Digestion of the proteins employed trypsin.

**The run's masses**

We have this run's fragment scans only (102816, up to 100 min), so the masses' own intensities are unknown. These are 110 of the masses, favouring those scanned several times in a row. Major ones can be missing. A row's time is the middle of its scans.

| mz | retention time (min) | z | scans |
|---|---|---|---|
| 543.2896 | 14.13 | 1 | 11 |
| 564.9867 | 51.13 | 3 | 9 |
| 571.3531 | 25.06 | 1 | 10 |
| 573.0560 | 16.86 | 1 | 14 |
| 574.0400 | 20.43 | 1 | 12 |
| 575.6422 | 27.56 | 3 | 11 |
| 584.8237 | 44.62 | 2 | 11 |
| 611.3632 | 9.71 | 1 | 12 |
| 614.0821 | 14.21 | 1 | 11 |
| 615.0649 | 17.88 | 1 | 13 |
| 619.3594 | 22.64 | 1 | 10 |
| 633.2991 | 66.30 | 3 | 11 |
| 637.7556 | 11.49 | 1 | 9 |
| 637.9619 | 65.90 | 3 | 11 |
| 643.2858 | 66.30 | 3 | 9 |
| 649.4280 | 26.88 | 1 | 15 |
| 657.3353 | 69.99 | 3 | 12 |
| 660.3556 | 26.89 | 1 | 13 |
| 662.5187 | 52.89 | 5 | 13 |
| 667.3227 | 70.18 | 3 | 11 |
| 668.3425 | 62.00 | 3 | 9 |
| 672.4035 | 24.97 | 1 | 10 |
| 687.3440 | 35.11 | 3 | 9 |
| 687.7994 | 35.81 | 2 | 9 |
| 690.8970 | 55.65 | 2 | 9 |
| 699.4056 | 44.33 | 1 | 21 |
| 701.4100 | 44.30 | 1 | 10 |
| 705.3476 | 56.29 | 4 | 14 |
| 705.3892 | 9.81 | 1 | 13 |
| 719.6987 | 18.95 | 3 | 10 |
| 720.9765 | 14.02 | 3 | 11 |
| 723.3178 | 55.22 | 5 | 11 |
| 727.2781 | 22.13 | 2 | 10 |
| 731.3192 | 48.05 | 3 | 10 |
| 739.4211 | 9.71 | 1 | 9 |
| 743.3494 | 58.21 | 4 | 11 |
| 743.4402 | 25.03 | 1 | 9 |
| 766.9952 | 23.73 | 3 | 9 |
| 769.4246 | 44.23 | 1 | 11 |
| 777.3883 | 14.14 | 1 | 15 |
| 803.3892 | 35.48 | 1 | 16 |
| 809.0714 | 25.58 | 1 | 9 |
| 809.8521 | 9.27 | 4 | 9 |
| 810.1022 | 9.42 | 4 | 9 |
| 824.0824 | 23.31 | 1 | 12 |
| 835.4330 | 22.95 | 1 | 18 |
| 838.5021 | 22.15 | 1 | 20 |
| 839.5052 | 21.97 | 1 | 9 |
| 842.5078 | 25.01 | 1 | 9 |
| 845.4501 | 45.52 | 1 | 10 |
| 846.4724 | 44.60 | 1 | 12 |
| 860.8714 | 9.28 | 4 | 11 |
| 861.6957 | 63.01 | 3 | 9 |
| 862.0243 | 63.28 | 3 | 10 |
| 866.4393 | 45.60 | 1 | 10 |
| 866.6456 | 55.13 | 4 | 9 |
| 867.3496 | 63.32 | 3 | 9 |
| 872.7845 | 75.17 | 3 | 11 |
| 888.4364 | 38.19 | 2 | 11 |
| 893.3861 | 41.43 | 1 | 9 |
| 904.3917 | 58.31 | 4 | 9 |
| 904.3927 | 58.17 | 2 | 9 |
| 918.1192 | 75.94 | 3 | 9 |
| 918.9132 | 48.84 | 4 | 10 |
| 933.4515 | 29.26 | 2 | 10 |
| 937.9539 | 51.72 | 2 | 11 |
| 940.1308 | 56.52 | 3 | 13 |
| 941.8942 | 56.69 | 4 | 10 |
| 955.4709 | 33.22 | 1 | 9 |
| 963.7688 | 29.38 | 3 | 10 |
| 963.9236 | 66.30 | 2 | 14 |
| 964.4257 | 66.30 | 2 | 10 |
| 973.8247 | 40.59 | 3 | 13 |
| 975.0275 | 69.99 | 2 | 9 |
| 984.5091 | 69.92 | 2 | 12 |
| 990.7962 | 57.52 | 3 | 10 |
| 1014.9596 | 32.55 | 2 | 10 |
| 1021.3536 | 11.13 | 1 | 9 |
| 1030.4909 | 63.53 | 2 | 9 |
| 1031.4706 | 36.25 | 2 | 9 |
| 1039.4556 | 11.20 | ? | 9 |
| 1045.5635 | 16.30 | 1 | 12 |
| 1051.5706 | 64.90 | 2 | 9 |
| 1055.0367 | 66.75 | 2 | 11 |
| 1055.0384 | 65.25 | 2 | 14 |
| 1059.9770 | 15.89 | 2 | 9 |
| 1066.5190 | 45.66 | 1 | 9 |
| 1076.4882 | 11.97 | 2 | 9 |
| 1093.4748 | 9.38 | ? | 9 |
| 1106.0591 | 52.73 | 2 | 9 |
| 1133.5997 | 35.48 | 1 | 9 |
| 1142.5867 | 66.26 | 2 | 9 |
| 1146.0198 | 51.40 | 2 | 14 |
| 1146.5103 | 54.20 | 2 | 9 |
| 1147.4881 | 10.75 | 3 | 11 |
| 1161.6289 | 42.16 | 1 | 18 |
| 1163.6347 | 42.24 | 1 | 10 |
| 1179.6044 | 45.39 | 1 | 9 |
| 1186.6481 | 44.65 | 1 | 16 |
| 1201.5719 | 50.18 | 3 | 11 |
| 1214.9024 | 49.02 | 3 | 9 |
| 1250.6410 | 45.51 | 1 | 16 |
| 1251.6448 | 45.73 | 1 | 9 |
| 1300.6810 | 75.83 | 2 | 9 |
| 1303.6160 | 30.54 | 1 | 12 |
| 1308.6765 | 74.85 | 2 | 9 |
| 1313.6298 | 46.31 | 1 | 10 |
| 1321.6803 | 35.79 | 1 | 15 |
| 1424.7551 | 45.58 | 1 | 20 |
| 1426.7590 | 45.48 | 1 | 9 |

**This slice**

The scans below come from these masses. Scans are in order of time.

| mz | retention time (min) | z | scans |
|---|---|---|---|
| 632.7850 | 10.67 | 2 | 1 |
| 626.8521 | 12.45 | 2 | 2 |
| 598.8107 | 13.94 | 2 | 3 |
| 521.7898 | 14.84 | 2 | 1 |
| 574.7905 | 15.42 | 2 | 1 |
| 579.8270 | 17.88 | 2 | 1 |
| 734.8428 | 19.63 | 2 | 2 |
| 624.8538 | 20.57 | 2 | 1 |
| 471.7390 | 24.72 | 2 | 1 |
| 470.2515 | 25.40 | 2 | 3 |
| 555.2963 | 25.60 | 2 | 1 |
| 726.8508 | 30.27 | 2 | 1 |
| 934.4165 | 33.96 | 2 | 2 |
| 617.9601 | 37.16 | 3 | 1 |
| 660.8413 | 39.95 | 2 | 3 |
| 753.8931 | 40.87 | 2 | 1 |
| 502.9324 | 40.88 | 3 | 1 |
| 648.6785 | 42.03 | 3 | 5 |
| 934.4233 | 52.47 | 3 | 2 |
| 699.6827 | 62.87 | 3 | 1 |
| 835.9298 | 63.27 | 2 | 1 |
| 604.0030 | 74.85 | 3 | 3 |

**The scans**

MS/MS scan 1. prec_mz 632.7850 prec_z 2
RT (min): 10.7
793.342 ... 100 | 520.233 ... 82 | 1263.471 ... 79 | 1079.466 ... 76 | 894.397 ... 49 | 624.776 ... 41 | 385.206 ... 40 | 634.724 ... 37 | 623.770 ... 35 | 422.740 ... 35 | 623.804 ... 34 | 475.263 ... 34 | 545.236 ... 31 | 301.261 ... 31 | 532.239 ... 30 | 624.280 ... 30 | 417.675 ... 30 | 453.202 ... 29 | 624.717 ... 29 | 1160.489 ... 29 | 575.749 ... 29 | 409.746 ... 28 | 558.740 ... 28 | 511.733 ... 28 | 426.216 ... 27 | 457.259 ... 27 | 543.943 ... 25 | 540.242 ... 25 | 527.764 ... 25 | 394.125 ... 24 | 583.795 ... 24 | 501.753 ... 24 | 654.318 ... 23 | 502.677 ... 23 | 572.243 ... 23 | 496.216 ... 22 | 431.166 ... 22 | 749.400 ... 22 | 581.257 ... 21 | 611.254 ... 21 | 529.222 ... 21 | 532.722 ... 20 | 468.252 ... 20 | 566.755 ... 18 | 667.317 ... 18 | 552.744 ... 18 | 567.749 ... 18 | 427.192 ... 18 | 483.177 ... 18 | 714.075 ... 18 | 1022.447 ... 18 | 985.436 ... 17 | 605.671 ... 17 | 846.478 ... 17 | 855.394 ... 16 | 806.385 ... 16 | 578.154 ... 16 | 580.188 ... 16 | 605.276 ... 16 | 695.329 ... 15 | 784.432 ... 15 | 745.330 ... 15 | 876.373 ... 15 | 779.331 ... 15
First choice: NAGQTC(cam)IC(cam)ANR
Reliability: confident, 98%
Runners-up: none in contention
What each peak is:
mz,ion
511.73,y(8)²⁺
520.23,y(4)
540.24,y(9)²⁺
566.76,y(10)-H2O²⁺
575.75,y(10)²⁺
623.77,parent-H2O²⁺
745.33,b(7)
793.34,y(6)
876.37,y(7)-H2O
894.40,y(7)
1022.45,y(8)
1079.47,y(9)

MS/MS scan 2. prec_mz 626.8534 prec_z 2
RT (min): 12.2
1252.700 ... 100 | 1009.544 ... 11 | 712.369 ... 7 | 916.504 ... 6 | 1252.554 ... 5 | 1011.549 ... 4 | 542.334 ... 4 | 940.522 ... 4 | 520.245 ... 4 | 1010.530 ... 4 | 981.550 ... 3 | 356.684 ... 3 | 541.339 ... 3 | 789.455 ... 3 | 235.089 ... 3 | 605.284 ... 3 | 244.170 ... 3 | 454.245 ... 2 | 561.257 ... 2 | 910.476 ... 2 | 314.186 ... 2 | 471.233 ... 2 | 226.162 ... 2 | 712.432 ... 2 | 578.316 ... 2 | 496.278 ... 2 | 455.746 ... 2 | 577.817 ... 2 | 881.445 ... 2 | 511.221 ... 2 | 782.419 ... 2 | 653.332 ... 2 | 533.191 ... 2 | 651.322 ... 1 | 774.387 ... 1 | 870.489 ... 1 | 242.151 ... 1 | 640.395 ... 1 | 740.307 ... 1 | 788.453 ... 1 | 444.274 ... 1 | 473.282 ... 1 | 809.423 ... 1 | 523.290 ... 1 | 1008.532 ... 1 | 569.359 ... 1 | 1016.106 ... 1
First choice: LQAAGRDPTVPK
Reliability: confident, 99%
Runners-up: none in contention
What each peak is:
mz,ion
242.15,b(2)
244.17,y(2)
356.68,b(7)²⁺
444.27,y(4)
455.75,b(9)²⁺
496.28,b(10)-H2O²⁺
541.34,y(5)
712.37,b(7)
809.42,b(8)
910.48,b(9)
940.52,y(9)
981.55,a(10)
1009.54,b(10)
1011.55,y(10)
1252.70,parent

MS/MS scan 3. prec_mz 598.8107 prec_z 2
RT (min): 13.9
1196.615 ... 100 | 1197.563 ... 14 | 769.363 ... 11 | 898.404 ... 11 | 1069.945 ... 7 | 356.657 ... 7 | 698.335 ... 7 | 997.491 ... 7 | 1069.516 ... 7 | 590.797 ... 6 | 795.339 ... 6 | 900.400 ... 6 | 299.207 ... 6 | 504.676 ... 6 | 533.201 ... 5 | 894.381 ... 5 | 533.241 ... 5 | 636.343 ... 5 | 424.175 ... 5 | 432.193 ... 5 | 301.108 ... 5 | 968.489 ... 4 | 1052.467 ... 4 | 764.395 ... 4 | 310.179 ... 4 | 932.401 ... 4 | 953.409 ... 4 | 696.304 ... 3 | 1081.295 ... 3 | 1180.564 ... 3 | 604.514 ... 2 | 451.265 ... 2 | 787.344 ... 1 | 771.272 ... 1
First choice: KAVEASC(cam)IYR
Reliability: confident, 99%
Runners-up: none in contention
What each peak is:
mz,ion
299.21,b(3)
451.27,y(3)
698.34,y(5)
769.36,y(6)
898.40,y(7)

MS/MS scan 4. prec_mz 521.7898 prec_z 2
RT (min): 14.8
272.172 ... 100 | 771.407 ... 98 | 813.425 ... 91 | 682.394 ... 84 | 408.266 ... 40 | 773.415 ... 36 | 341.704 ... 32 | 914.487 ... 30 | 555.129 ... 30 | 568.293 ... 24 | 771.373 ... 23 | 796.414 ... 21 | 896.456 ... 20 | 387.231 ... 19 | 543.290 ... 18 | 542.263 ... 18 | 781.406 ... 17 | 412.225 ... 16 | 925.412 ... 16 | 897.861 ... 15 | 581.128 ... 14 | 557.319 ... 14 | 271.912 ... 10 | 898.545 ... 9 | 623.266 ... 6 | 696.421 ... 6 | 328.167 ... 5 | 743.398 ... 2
First choice: KTMPVVDPR
Reliability: confident, 98%
Runners-up: none in contention
What each peak is:
mz,ion
272.17,y(2)
341.70,y(6)²⁺
557.32,b(5)
682.39,y(6)
771.41,b(7)
796.41,y(7)-NH3
813.43,y(7)
896.46,y(8)-H2O
914.49,y(8)

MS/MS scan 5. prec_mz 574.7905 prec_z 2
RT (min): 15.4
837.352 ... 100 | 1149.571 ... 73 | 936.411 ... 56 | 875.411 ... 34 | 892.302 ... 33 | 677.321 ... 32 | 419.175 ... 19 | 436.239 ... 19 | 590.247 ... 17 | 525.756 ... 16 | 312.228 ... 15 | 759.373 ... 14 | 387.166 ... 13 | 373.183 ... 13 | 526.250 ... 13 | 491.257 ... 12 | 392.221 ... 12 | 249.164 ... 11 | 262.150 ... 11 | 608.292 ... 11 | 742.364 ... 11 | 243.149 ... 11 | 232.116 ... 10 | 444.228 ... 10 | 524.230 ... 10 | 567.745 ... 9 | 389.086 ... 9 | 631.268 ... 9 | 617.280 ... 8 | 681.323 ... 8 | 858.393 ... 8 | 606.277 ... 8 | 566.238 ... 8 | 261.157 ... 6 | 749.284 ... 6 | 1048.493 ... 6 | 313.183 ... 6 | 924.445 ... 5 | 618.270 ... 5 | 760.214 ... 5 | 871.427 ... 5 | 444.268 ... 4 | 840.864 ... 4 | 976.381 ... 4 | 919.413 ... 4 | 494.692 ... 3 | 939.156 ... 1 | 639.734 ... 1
First choice: VLVC(cam)ADGATSR
Reliability: confident, 99%
Runners-up: none in contention
What each peak is:
mz,ion
262.15,y(2)
312.23,b(3)
419.18,y(8)²⁺
444.23,internal LVC(cam)A
491.26,y(5)
606.28,y(6)
677.32,y(7)
837.35,y(8)
936.41,y(9)

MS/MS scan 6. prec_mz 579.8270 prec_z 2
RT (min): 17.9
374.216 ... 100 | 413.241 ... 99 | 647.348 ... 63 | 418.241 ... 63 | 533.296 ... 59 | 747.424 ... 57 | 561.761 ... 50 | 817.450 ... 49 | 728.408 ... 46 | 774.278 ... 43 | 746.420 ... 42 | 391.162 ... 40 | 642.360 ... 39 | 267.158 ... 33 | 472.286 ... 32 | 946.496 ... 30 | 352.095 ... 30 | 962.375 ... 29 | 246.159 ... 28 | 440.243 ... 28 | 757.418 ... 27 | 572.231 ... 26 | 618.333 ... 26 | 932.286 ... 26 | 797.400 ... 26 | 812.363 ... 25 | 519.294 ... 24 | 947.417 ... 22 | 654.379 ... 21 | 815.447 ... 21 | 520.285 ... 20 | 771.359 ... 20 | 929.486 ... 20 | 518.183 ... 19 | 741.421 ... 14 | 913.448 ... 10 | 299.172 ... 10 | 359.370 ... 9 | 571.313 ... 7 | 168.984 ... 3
First choice: LVEAVQTATAR
Reliability: confident, 99%
Runners-up: none in contention
What each peak is:
mz,ion
246.16,y(2)
299.17,internal AVQ
413.24,b(4)
418.24,y(4)
519.29,y(5)
571.31,parent-NH3²⁺
647.35,y(6)
728.41,y(7)-H2O
741.42,b(7)
746.42,y(7)
817.45,y(8)
929.49,y(9)-NH3
946.50,y(9)

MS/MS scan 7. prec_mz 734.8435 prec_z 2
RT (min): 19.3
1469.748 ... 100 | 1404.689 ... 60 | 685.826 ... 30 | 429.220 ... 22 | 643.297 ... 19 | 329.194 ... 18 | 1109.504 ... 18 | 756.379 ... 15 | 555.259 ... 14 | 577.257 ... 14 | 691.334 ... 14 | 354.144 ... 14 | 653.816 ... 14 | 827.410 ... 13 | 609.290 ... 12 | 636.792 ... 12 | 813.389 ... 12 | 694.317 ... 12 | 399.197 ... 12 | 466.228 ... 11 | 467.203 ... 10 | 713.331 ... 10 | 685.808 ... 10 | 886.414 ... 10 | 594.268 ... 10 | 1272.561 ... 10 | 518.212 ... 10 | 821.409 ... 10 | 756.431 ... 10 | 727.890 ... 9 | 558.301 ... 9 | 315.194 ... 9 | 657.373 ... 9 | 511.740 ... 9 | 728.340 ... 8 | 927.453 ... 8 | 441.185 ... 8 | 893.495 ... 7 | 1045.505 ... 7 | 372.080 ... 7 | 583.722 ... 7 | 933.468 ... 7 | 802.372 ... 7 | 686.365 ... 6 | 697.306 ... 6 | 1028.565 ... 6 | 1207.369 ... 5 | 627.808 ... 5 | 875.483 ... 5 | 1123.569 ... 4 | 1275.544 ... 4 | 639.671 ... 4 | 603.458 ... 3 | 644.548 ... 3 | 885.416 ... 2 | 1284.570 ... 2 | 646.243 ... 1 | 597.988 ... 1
First choice: VPYSHELYAM(ox)SR
Reliability: probable, 90%
Runners-up: none in contention
What each peak is:
mz,ion
429.22,b(4)-H2O
511.74,y(8)²⁺
555.26,y(9)²⁺
636.79,y(10)²⁺
643.30,y(5)
713.33,b(6)
756.38,y(6)
885.42,y(7)
1045.51,y(9)-CH4SO
1109.50,y(9)
1272.56,y(10)
Another precursor seems to contribute: LDYGQHVVAGTPGR, 2+, precursor 735.38. Ions: y(3) 329.19, y(6) 558.30, y(7) 657.37, b(7) 813.39, y(9) 893.50

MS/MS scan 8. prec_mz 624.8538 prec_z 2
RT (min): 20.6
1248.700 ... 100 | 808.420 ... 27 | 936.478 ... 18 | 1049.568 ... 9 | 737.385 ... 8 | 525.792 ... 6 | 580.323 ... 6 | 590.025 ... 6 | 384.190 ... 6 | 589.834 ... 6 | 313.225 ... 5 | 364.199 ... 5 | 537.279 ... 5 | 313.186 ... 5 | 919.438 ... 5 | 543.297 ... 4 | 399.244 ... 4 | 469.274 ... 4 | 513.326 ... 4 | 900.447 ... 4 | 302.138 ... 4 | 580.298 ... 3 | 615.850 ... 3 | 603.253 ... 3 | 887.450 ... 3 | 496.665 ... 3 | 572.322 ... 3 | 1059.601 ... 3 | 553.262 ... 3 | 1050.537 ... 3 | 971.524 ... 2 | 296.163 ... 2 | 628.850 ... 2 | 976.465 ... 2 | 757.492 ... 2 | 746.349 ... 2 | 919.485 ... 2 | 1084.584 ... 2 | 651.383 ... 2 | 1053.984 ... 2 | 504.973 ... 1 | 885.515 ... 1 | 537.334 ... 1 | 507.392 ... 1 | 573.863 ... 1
First choice: AKIQALSTASMK
Reliability: probable, 90%
Runners-up: none in contention
What each peak is:
mz,ion
313.19,internal IQA
313.23,b(3)
537.28,y(5)
543.30,b(11)-NH3²⁺
580.32,y(11)-H2O²⁺
615.85,parent-H2O²⁺
737.39,y(7)
808.42,y(8)
919.44,y(9)-NH3
936.48,y(9)
1049.57,y(10)
1084.58,b(11)-H2O
1248.70,parent

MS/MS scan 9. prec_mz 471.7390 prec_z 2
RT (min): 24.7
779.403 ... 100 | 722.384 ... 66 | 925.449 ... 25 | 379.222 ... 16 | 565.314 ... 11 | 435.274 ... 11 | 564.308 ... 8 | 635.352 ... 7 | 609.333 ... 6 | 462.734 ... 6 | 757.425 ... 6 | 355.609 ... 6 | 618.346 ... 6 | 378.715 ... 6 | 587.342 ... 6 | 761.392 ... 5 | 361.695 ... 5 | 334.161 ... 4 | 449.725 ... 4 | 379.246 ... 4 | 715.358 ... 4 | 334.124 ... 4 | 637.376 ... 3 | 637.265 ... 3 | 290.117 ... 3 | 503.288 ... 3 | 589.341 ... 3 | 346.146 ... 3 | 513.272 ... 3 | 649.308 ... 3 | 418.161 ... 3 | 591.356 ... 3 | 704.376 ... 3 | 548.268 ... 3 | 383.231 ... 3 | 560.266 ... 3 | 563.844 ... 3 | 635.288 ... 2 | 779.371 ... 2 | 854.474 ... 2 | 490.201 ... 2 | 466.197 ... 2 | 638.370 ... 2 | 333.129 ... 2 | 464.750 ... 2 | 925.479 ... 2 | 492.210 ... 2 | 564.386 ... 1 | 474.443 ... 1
First choice: YGSAEFIR
Reliability: confident, 99%
Runners-up: none in contention
What each peak is:
mz,ion
290.12,b(3)-H2O
361.70,y(6)²⁺
435.27,y(3)
462.73,parent-H2O²⁺
564.31,y(4)
635.35,y(5)
637.27,b(6)-H2O
704.38,y(6)-H2O
722.38,y(6)
761.39,y(7)-H2O
779.40,y(7)

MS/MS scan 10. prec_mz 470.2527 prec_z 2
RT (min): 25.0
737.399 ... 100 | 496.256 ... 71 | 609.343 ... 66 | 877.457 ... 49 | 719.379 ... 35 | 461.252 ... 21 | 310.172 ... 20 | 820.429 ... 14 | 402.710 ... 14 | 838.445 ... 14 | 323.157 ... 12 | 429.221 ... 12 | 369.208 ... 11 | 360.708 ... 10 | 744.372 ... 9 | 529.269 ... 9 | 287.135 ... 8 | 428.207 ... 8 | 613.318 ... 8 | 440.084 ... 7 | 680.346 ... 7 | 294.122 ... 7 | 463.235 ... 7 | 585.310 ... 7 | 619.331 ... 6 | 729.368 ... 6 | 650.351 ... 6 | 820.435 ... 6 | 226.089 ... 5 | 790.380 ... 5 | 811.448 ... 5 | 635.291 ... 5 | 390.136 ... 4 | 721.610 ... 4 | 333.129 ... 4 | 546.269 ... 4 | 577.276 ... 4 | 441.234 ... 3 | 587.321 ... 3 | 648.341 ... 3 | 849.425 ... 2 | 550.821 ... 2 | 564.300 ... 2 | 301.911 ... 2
First choice: TTQIWYK
Reliability: confident, 99%
Runners-up: none in contention
What each peak is:
mz,ion
310.17,y(2)
369.21,y(5)²⁺
461.25,parent-H2O²⁺
463.24,internal IWY
496.26,y(3)
609.34,y(4)
737.40,y(5)
820.44,y(6)-H2O
838.45,y(6)

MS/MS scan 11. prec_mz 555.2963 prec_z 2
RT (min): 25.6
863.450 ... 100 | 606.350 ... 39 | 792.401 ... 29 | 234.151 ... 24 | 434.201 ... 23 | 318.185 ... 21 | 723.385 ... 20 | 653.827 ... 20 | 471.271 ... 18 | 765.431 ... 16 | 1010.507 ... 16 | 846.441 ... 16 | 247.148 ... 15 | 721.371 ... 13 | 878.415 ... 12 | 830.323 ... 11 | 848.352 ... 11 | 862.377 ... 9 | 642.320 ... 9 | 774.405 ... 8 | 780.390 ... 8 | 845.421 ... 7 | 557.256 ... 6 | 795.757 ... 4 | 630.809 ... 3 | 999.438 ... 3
First choice: VFAADGLTTSK
Reliability: confident, 99%
Runners-up: none in contention
What each peak is:
mz,ion
247.15,b(2)
318.19,b(3)
606.35,y(6)
721.37,y(7)
774.41,y(8)-H2O
792.40,y(8)
845.42,y(9)-H2O
863.45,y(9)
1010.51,y(10)

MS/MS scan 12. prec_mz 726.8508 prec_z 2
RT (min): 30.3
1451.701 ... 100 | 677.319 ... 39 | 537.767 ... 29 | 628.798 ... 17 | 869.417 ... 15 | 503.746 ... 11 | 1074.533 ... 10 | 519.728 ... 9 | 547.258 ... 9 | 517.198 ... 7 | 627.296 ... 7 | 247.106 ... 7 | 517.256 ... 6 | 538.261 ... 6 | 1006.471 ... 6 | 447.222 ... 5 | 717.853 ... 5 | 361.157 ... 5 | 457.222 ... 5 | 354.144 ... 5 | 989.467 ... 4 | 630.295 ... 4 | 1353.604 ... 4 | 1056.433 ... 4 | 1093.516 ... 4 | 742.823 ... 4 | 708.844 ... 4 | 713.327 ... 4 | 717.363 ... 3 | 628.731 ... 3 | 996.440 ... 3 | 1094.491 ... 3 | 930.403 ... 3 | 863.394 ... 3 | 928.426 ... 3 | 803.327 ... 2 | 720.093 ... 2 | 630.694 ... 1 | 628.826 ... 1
Compared with scan 7, this peptide measures about 15.99 Da lighter. Shared peaks include scan 7's b(6). Moved by the same mass, divided by the ion's charge: scan 7's y(7) to 869.42, y(8)²⁺ to 503.75, y(9) to 1093.52, y(9)²⁺ to 547.26, y(10)²⁺ to 628.80.
First choice: VPYSHELYAMSR
Reliability: confident, 99%
Runners-up: none in contention
What each peak is:
mz,ion
354.14,internal SHE
447.22,b(4)
503.75,y(8)²⁺
538.26,y(9)-H2O²⁺
547.26,y(9)²⁺
627.30,y(5)
628.80,y(10)²⁺
677.32,y(11)²⁺
713.33,b(6)
717.85,parent-H2O²⁺
869.42,y(7)
989.47,b(8)
1006.47,y(8)
1093.52,y(9)
1353.60,y(11)

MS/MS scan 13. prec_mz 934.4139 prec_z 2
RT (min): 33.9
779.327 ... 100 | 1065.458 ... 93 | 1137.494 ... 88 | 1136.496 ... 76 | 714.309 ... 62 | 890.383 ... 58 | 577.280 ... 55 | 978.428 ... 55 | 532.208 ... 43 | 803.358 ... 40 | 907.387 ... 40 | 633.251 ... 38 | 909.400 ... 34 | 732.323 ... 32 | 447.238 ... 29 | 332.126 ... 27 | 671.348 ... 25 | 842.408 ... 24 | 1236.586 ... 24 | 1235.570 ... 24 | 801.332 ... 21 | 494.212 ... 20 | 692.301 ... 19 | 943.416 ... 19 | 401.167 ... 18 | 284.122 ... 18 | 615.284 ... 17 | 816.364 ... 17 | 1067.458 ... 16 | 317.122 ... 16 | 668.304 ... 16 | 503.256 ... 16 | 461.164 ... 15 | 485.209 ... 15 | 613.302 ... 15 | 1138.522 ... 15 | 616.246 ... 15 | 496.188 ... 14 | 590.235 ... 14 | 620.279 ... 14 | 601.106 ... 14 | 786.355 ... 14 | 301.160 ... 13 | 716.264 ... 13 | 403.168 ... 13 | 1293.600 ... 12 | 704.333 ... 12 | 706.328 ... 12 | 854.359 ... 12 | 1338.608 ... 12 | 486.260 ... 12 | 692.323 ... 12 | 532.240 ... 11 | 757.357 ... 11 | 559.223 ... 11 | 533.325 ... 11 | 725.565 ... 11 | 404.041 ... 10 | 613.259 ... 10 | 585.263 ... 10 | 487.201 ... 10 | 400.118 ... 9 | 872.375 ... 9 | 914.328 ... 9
First choice: AEMEATVASAQSDMEAAR
Reliability: confident, 99%
Runners-up: none in contention
What each peak is:
mz,ion
332.13,b(3)
461.16,b(4)
532.21,b(5)
577.28,y(5)
633.25,b(6)
692.30,y(6)
704.33,y(14)²⁺
714.31,b(7)-H2O
732.32,b(7)
779.33,y(7)
803.36,b(8)
872.38,b(9)-H2O
890.38,b(9)
907.39,y(8)
943.42,b(10)-H2O
978.43,y(9)
1065.46,y(10)
1136.50,y(11)
1137.49,y(11) iso1
1235.57,y(12)

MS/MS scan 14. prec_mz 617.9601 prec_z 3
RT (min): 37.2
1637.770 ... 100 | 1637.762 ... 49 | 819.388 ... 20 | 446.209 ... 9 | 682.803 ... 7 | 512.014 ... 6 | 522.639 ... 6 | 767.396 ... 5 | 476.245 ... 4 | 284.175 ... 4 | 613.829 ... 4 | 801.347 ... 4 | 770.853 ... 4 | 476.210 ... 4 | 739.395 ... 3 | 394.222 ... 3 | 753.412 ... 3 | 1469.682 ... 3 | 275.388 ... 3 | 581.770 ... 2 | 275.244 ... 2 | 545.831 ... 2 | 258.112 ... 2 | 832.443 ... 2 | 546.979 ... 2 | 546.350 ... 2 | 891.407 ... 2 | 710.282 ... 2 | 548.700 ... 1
First choice: DVPAANVHWDEAASDVR
Reliability: probable, 90%
Runners-up: none in contention
What each peak is:
mz,ion
476.25,y(4)
770.85,y(14)²⁺
819.39,y(15)²⁺
1469.68,y(13)
1637.77,y(15)

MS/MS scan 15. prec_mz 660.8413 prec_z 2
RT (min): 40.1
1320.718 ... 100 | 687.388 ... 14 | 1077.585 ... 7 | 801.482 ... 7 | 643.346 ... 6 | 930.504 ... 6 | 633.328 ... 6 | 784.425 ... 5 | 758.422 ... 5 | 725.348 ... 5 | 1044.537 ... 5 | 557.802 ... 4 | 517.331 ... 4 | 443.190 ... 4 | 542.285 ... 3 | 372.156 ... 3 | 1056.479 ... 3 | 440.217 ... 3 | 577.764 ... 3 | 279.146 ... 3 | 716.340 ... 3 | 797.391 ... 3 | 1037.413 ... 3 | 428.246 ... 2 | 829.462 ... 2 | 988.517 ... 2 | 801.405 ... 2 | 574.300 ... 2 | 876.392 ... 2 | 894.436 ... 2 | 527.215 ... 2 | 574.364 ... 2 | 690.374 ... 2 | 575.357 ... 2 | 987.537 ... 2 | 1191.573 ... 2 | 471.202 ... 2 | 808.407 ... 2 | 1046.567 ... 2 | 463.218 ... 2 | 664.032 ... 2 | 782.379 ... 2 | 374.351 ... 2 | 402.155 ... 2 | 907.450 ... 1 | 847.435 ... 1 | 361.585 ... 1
First choice: no reliable match

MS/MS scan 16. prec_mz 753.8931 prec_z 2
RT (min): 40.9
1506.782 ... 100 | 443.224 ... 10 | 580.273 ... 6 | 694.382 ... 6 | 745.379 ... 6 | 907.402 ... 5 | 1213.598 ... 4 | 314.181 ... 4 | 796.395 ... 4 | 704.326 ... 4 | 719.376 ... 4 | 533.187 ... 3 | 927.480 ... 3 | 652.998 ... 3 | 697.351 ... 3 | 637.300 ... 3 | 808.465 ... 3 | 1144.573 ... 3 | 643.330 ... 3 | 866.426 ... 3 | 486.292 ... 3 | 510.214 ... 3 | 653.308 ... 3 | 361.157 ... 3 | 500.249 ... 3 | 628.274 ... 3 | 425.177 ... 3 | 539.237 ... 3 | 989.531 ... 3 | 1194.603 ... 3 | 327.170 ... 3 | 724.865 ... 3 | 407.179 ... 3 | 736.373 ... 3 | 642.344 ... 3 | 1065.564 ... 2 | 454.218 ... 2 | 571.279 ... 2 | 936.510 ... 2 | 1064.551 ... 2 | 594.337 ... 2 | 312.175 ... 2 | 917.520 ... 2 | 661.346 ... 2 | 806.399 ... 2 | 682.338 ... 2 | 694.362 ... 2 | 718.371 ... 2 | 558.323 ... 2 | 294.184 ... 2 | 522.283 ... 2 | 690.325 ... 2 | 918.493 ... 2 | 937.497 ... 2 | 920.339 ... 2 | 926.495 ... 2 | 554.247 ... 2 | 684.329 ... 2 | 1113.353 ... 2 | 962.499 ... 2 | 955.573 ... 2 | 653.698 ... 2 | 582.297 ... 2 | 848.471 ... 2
First choice: AKNEQELLSEAFK
Reliability: confident, 99%
Runners-up: none in contention
What each peak is:
mz,ion
294.18,y(2)
314.18,b(3)
443.22,b(4)
554.25,b(5)-NH3
571.28,b(5)
694.38,y(6)
718.37,y(12)²⁺
745.38,parent-NH3²⁺
796.40,b(7)-NH3
918.49,y(8)-H2O
926.50,b(8)
936.51,y(8)
1064.55,y(9)
1213.60,b(11)
1506.78,parent

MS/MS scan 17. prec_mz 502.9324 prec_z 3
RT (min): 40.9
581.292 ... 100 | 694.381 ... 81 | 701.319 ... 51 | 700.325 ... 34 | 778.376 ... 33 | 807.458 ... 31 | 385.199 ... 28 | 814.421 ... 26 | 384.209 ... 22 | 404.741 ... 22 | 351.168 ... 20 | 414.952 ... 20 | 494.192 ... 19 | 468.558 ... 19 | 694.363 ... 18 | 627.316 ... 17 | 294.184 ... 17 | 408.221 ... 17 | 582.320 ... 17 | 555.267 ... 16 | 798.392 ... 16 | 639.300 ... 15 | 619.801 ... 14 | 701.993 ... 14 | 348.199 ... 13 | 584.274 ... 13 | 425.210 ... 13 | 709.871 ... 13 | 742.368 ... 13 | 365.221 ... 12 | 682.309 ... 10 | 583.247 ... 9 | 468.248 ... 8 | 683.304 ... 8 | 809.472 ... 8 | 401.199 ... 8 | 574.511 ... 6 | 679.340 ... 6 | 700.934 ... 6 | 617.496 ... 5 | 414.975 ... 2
First choice: AKNEQELLSEAFK
Reliability: probable, 90%
Runners-up: none in contention
What each peak is:
mz,ion
294.18,y(2)
365.22,y(3)
425.21,b(4)-H2O
581.29,y(5)
682.31,b(6)-H2O
683.30,b(6)-NH3
694.38,y(6)
700.33,b(6)
709.87,y(12)-NH3²⁺
807.46,y(7)

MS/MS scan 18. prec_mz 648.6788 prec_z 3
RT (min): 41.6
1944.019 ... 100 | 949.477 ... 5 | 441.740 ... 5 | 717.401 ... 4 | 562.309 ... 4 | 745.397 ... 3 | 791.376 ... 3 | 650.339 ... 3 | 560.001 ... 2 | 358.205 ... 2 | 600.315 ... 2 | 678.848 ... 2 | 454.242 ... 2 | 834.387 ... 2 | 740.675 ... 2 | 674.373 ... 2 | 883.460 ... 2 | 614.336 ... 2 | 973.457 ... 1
First choice: IRSPGYAHLQMTDVISR
Reliability: probable, 90%
Runners-up: none in contention
What each peak is:
mz,ion
358.21,y(3)-NH3
441.74,b(8)²⁺
562.31,b(10)²⁺
600.32,y(10)²⁺
674.37,b(6)
745.40,b(7)
949.48,y(8)
1944.02,parent

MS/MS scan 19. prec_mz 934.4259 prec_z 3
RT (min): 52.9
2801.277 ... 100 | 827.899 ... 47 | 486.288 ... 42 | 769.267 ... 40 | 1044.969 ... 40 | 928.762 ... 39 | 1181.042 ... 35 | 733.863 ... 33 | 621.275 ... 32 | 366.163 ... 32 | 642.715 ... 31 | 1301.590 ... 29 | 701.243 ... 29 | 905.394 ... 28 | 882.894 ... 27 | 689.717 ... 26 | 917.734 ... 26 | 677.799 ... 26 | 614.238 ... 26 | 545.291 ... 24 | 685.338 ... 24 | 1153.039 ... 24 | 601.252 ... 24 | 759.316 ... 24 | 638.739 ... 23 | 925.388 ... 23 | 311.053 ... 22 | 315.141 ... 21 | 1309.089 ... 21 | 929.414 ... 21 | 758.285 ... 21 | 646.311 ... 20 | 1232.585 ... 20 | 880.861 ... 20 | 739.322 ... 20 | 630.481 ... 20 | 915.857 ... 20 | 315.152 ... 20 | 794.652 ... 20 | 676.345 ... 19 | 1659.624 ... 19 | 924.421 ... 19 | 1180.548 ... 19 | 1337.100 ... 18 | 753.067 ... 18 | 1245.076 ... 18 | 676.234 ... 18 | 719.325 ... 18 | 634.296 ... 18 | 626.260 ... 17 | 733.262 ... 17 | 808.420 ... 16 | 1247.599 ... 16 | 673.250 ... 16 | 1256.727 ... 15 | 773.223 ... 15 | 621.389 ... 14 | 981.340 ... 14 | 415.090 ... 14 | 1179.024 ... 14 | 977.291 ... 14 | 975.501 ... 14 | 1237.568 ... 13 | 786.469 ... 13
First choice: no reliable match

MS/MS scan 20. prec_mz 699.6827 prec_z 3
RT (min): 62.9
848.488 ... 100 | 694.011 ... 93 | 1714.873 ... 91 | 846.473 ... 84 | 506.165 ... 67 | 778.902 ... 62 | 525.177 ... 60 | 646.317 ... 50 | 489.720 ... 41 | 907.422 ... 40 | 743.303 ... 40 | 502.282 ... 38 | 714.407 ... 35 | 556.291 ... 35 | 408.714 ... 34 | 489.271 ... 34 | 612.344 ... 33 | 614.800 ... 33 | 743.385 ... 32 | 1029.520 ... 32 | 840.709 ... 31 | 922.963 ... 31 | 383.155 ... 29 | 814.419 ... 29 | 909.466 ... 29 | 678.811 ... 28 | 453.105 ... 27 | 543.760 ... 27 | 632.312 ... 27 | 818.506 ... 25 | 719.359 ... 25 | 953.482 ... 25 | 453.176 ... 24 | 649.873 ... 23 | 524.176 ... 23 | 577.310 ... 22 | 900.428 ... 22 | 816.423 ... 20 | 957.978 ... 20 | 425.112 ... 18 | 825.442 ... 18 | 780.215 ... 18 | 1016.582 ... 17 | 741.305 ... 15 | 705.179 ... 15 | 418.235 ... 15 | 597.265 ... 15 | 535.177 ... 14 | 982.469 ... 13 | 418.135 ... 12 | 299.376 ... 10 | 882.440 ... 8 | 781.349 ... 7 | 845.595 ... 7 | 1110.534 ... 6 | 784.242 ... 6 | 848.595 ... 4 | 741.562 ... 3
First choice: (pyro)-QAAESAAEALRAEVAAEAAER
Reliability: probable, 90%
Runners-up: none in contention
What each peak is:
mz,ion
383.16,b(4)
408.71,y(8)²⁺
646.32,y(6)
694.01,parent-NH3³⁺
741.31,b(8)
743.39,y(14)²⁺
778.90,y(15)²⁺
814.42,y(16)²⁺
816.42,y(8)
907.42,b(10)-H2O
957.98,y(19)²⁺
1714.87,y(17)

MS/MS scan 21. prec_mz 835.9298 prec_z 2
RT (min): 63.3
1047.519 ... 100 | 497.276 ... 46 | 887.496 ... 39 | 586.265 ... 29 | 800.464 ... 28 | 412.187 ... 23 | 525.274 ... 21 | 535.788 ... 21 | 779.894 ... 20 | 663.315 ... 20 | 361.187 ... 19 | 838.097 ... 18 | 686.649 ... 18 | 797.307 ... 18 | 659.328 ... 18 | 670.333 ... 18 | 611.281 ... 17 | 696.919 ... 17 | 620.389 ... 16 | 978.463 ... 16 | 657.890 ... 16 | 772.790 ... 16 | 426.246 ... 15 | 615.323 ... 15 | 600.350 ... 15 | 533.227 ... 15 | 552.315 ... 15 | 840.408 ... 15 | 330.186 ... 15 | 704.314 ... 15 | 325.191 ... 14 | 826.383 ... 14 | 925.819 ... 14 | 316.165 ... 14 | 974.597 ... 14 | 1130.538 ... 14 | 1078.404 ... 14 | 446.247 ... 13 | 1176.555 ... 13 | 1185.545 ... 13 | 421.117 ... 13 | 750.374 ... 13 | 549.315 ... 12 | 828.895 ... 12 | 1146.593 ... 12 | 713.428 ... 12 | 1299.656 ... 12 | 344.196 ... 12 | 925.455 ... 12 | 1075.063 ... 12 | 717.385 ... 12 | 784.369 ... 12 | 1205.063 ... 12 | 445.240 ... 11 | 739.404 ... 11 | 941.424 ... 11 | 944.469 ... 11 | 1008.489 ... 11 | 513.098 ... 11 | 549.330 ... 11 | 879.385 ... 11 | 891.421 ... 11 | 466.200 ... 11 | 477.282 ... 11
First choice: FTYLVC(cam)SSLGGPLTR
Reliability: confident, 99%
Runners-up: none in contention
What each peak is:
mz,ion
412.19,b(3)
497.28,a(4)
525.27,b(4)
600.35,y(6)
713.43,y(7)
784.37,b(6)
800.46,y(8)
887.50,y(9)
1047.52,y(10)
1146.59,y(11)
1185.55,b(11)

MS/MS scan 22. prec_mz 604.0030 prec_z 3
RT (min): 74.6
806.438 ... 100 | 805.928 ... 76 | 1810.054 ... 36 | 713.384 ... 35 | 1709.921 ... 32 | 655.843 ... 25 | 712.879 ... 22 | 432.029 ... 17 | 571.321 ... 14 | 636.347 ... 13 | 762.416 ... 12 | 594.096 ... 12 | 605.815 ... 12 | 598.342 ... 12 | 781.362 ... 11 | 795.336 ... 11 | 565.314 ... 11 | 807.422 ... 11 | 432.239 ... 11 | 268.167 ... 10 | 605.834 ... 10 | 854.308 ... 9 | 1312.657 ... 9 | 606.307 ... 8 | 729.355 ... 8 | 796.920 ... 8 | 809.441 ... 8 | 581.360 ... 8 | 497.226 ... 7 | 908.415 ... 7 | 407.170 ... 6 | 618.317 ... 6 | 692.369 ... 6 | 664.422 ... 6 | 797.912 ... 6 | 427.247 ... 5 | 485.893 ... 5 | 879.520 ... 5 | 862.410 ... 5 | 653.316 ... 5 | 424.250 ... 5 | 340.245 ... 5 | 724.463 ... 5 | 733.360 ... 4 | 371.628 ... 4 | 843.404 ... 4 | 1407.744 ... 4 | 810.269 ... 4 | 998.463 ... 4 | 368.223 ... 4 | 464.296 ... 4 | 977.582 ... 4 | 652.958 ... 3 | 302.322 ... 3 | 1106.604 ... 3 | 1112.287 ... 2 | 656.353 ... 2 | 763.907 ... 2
First choice: VVSVLTVLHQDWLN(deam)GK selected as M+1
Reliability: probable, 90%
Runners-up: none in contention
What each peak is:
mz,ion
268.17,b(3)-H2O
432.24,y(4)
581.36,b(6)-H2O
605.82,y(10)²⁺
618.32,y(5)
712.88,y(12)²⁺
713.38,y(12)²⁺ iso1
733.36,y(6)
762.42,y(13)²⁺
796.92,y(14)-H2O²⁺
805.93,y(14)²⁺
843.40,y(7)-H2O
998.46,y(8)
1407.74,y(12)-NH3
1709.92,y(15)

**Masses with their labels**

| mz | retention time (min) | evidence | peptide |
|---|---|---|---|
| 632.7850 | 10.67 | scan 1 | NAGQTC(cam)IC(cam)ANR |
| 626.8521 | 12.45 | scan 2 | LQAAGRDPTVPK |
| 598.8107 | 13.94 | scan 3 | KAVEASC(cam)IYR |
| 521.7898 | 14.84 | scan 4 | KTMPVVDPR |
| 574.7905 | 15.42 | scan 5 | VLVC(cam)ADGATSR |
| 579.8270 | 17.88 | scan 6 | LVEAVQTATAR |
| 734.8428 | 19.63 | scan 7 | VPYSHELYAM(ox)SR |
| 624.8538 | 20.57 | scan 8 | AKIQALSTASMK |
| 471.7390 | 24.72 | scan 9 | YGSAEFIR |
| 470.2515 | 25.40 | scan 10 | TTQIWYK |
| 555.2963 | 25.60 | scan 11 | VFAADGLTTSK |
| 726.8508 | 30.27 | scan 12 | VPYSHELYAMSR |
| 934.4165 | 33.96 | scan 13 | AEMEATVASAQSDMEAAR |
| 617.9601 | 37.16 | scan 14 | DVPAANVHWDEAASDVR |
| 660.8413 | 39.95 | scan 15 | unknown |
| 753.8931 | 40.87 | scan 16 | AKNEQELLSEAFK |
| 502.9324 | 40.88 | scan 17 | AKNEQELLSEAFK |
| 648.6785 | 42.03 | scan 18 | IRSPGYAHLQMTDVISR |
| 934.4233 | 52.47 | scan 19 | unknown |
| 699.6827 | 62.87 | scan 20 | (pyro)-QAAESAAEALRAEVAAEAAER |
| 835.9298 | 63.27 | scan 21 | FTYLVC(cam)SSLGGPLTR |
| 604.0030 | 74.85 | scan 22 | VVSVLTVLHQDWLN(deam)GK selected as M+1 |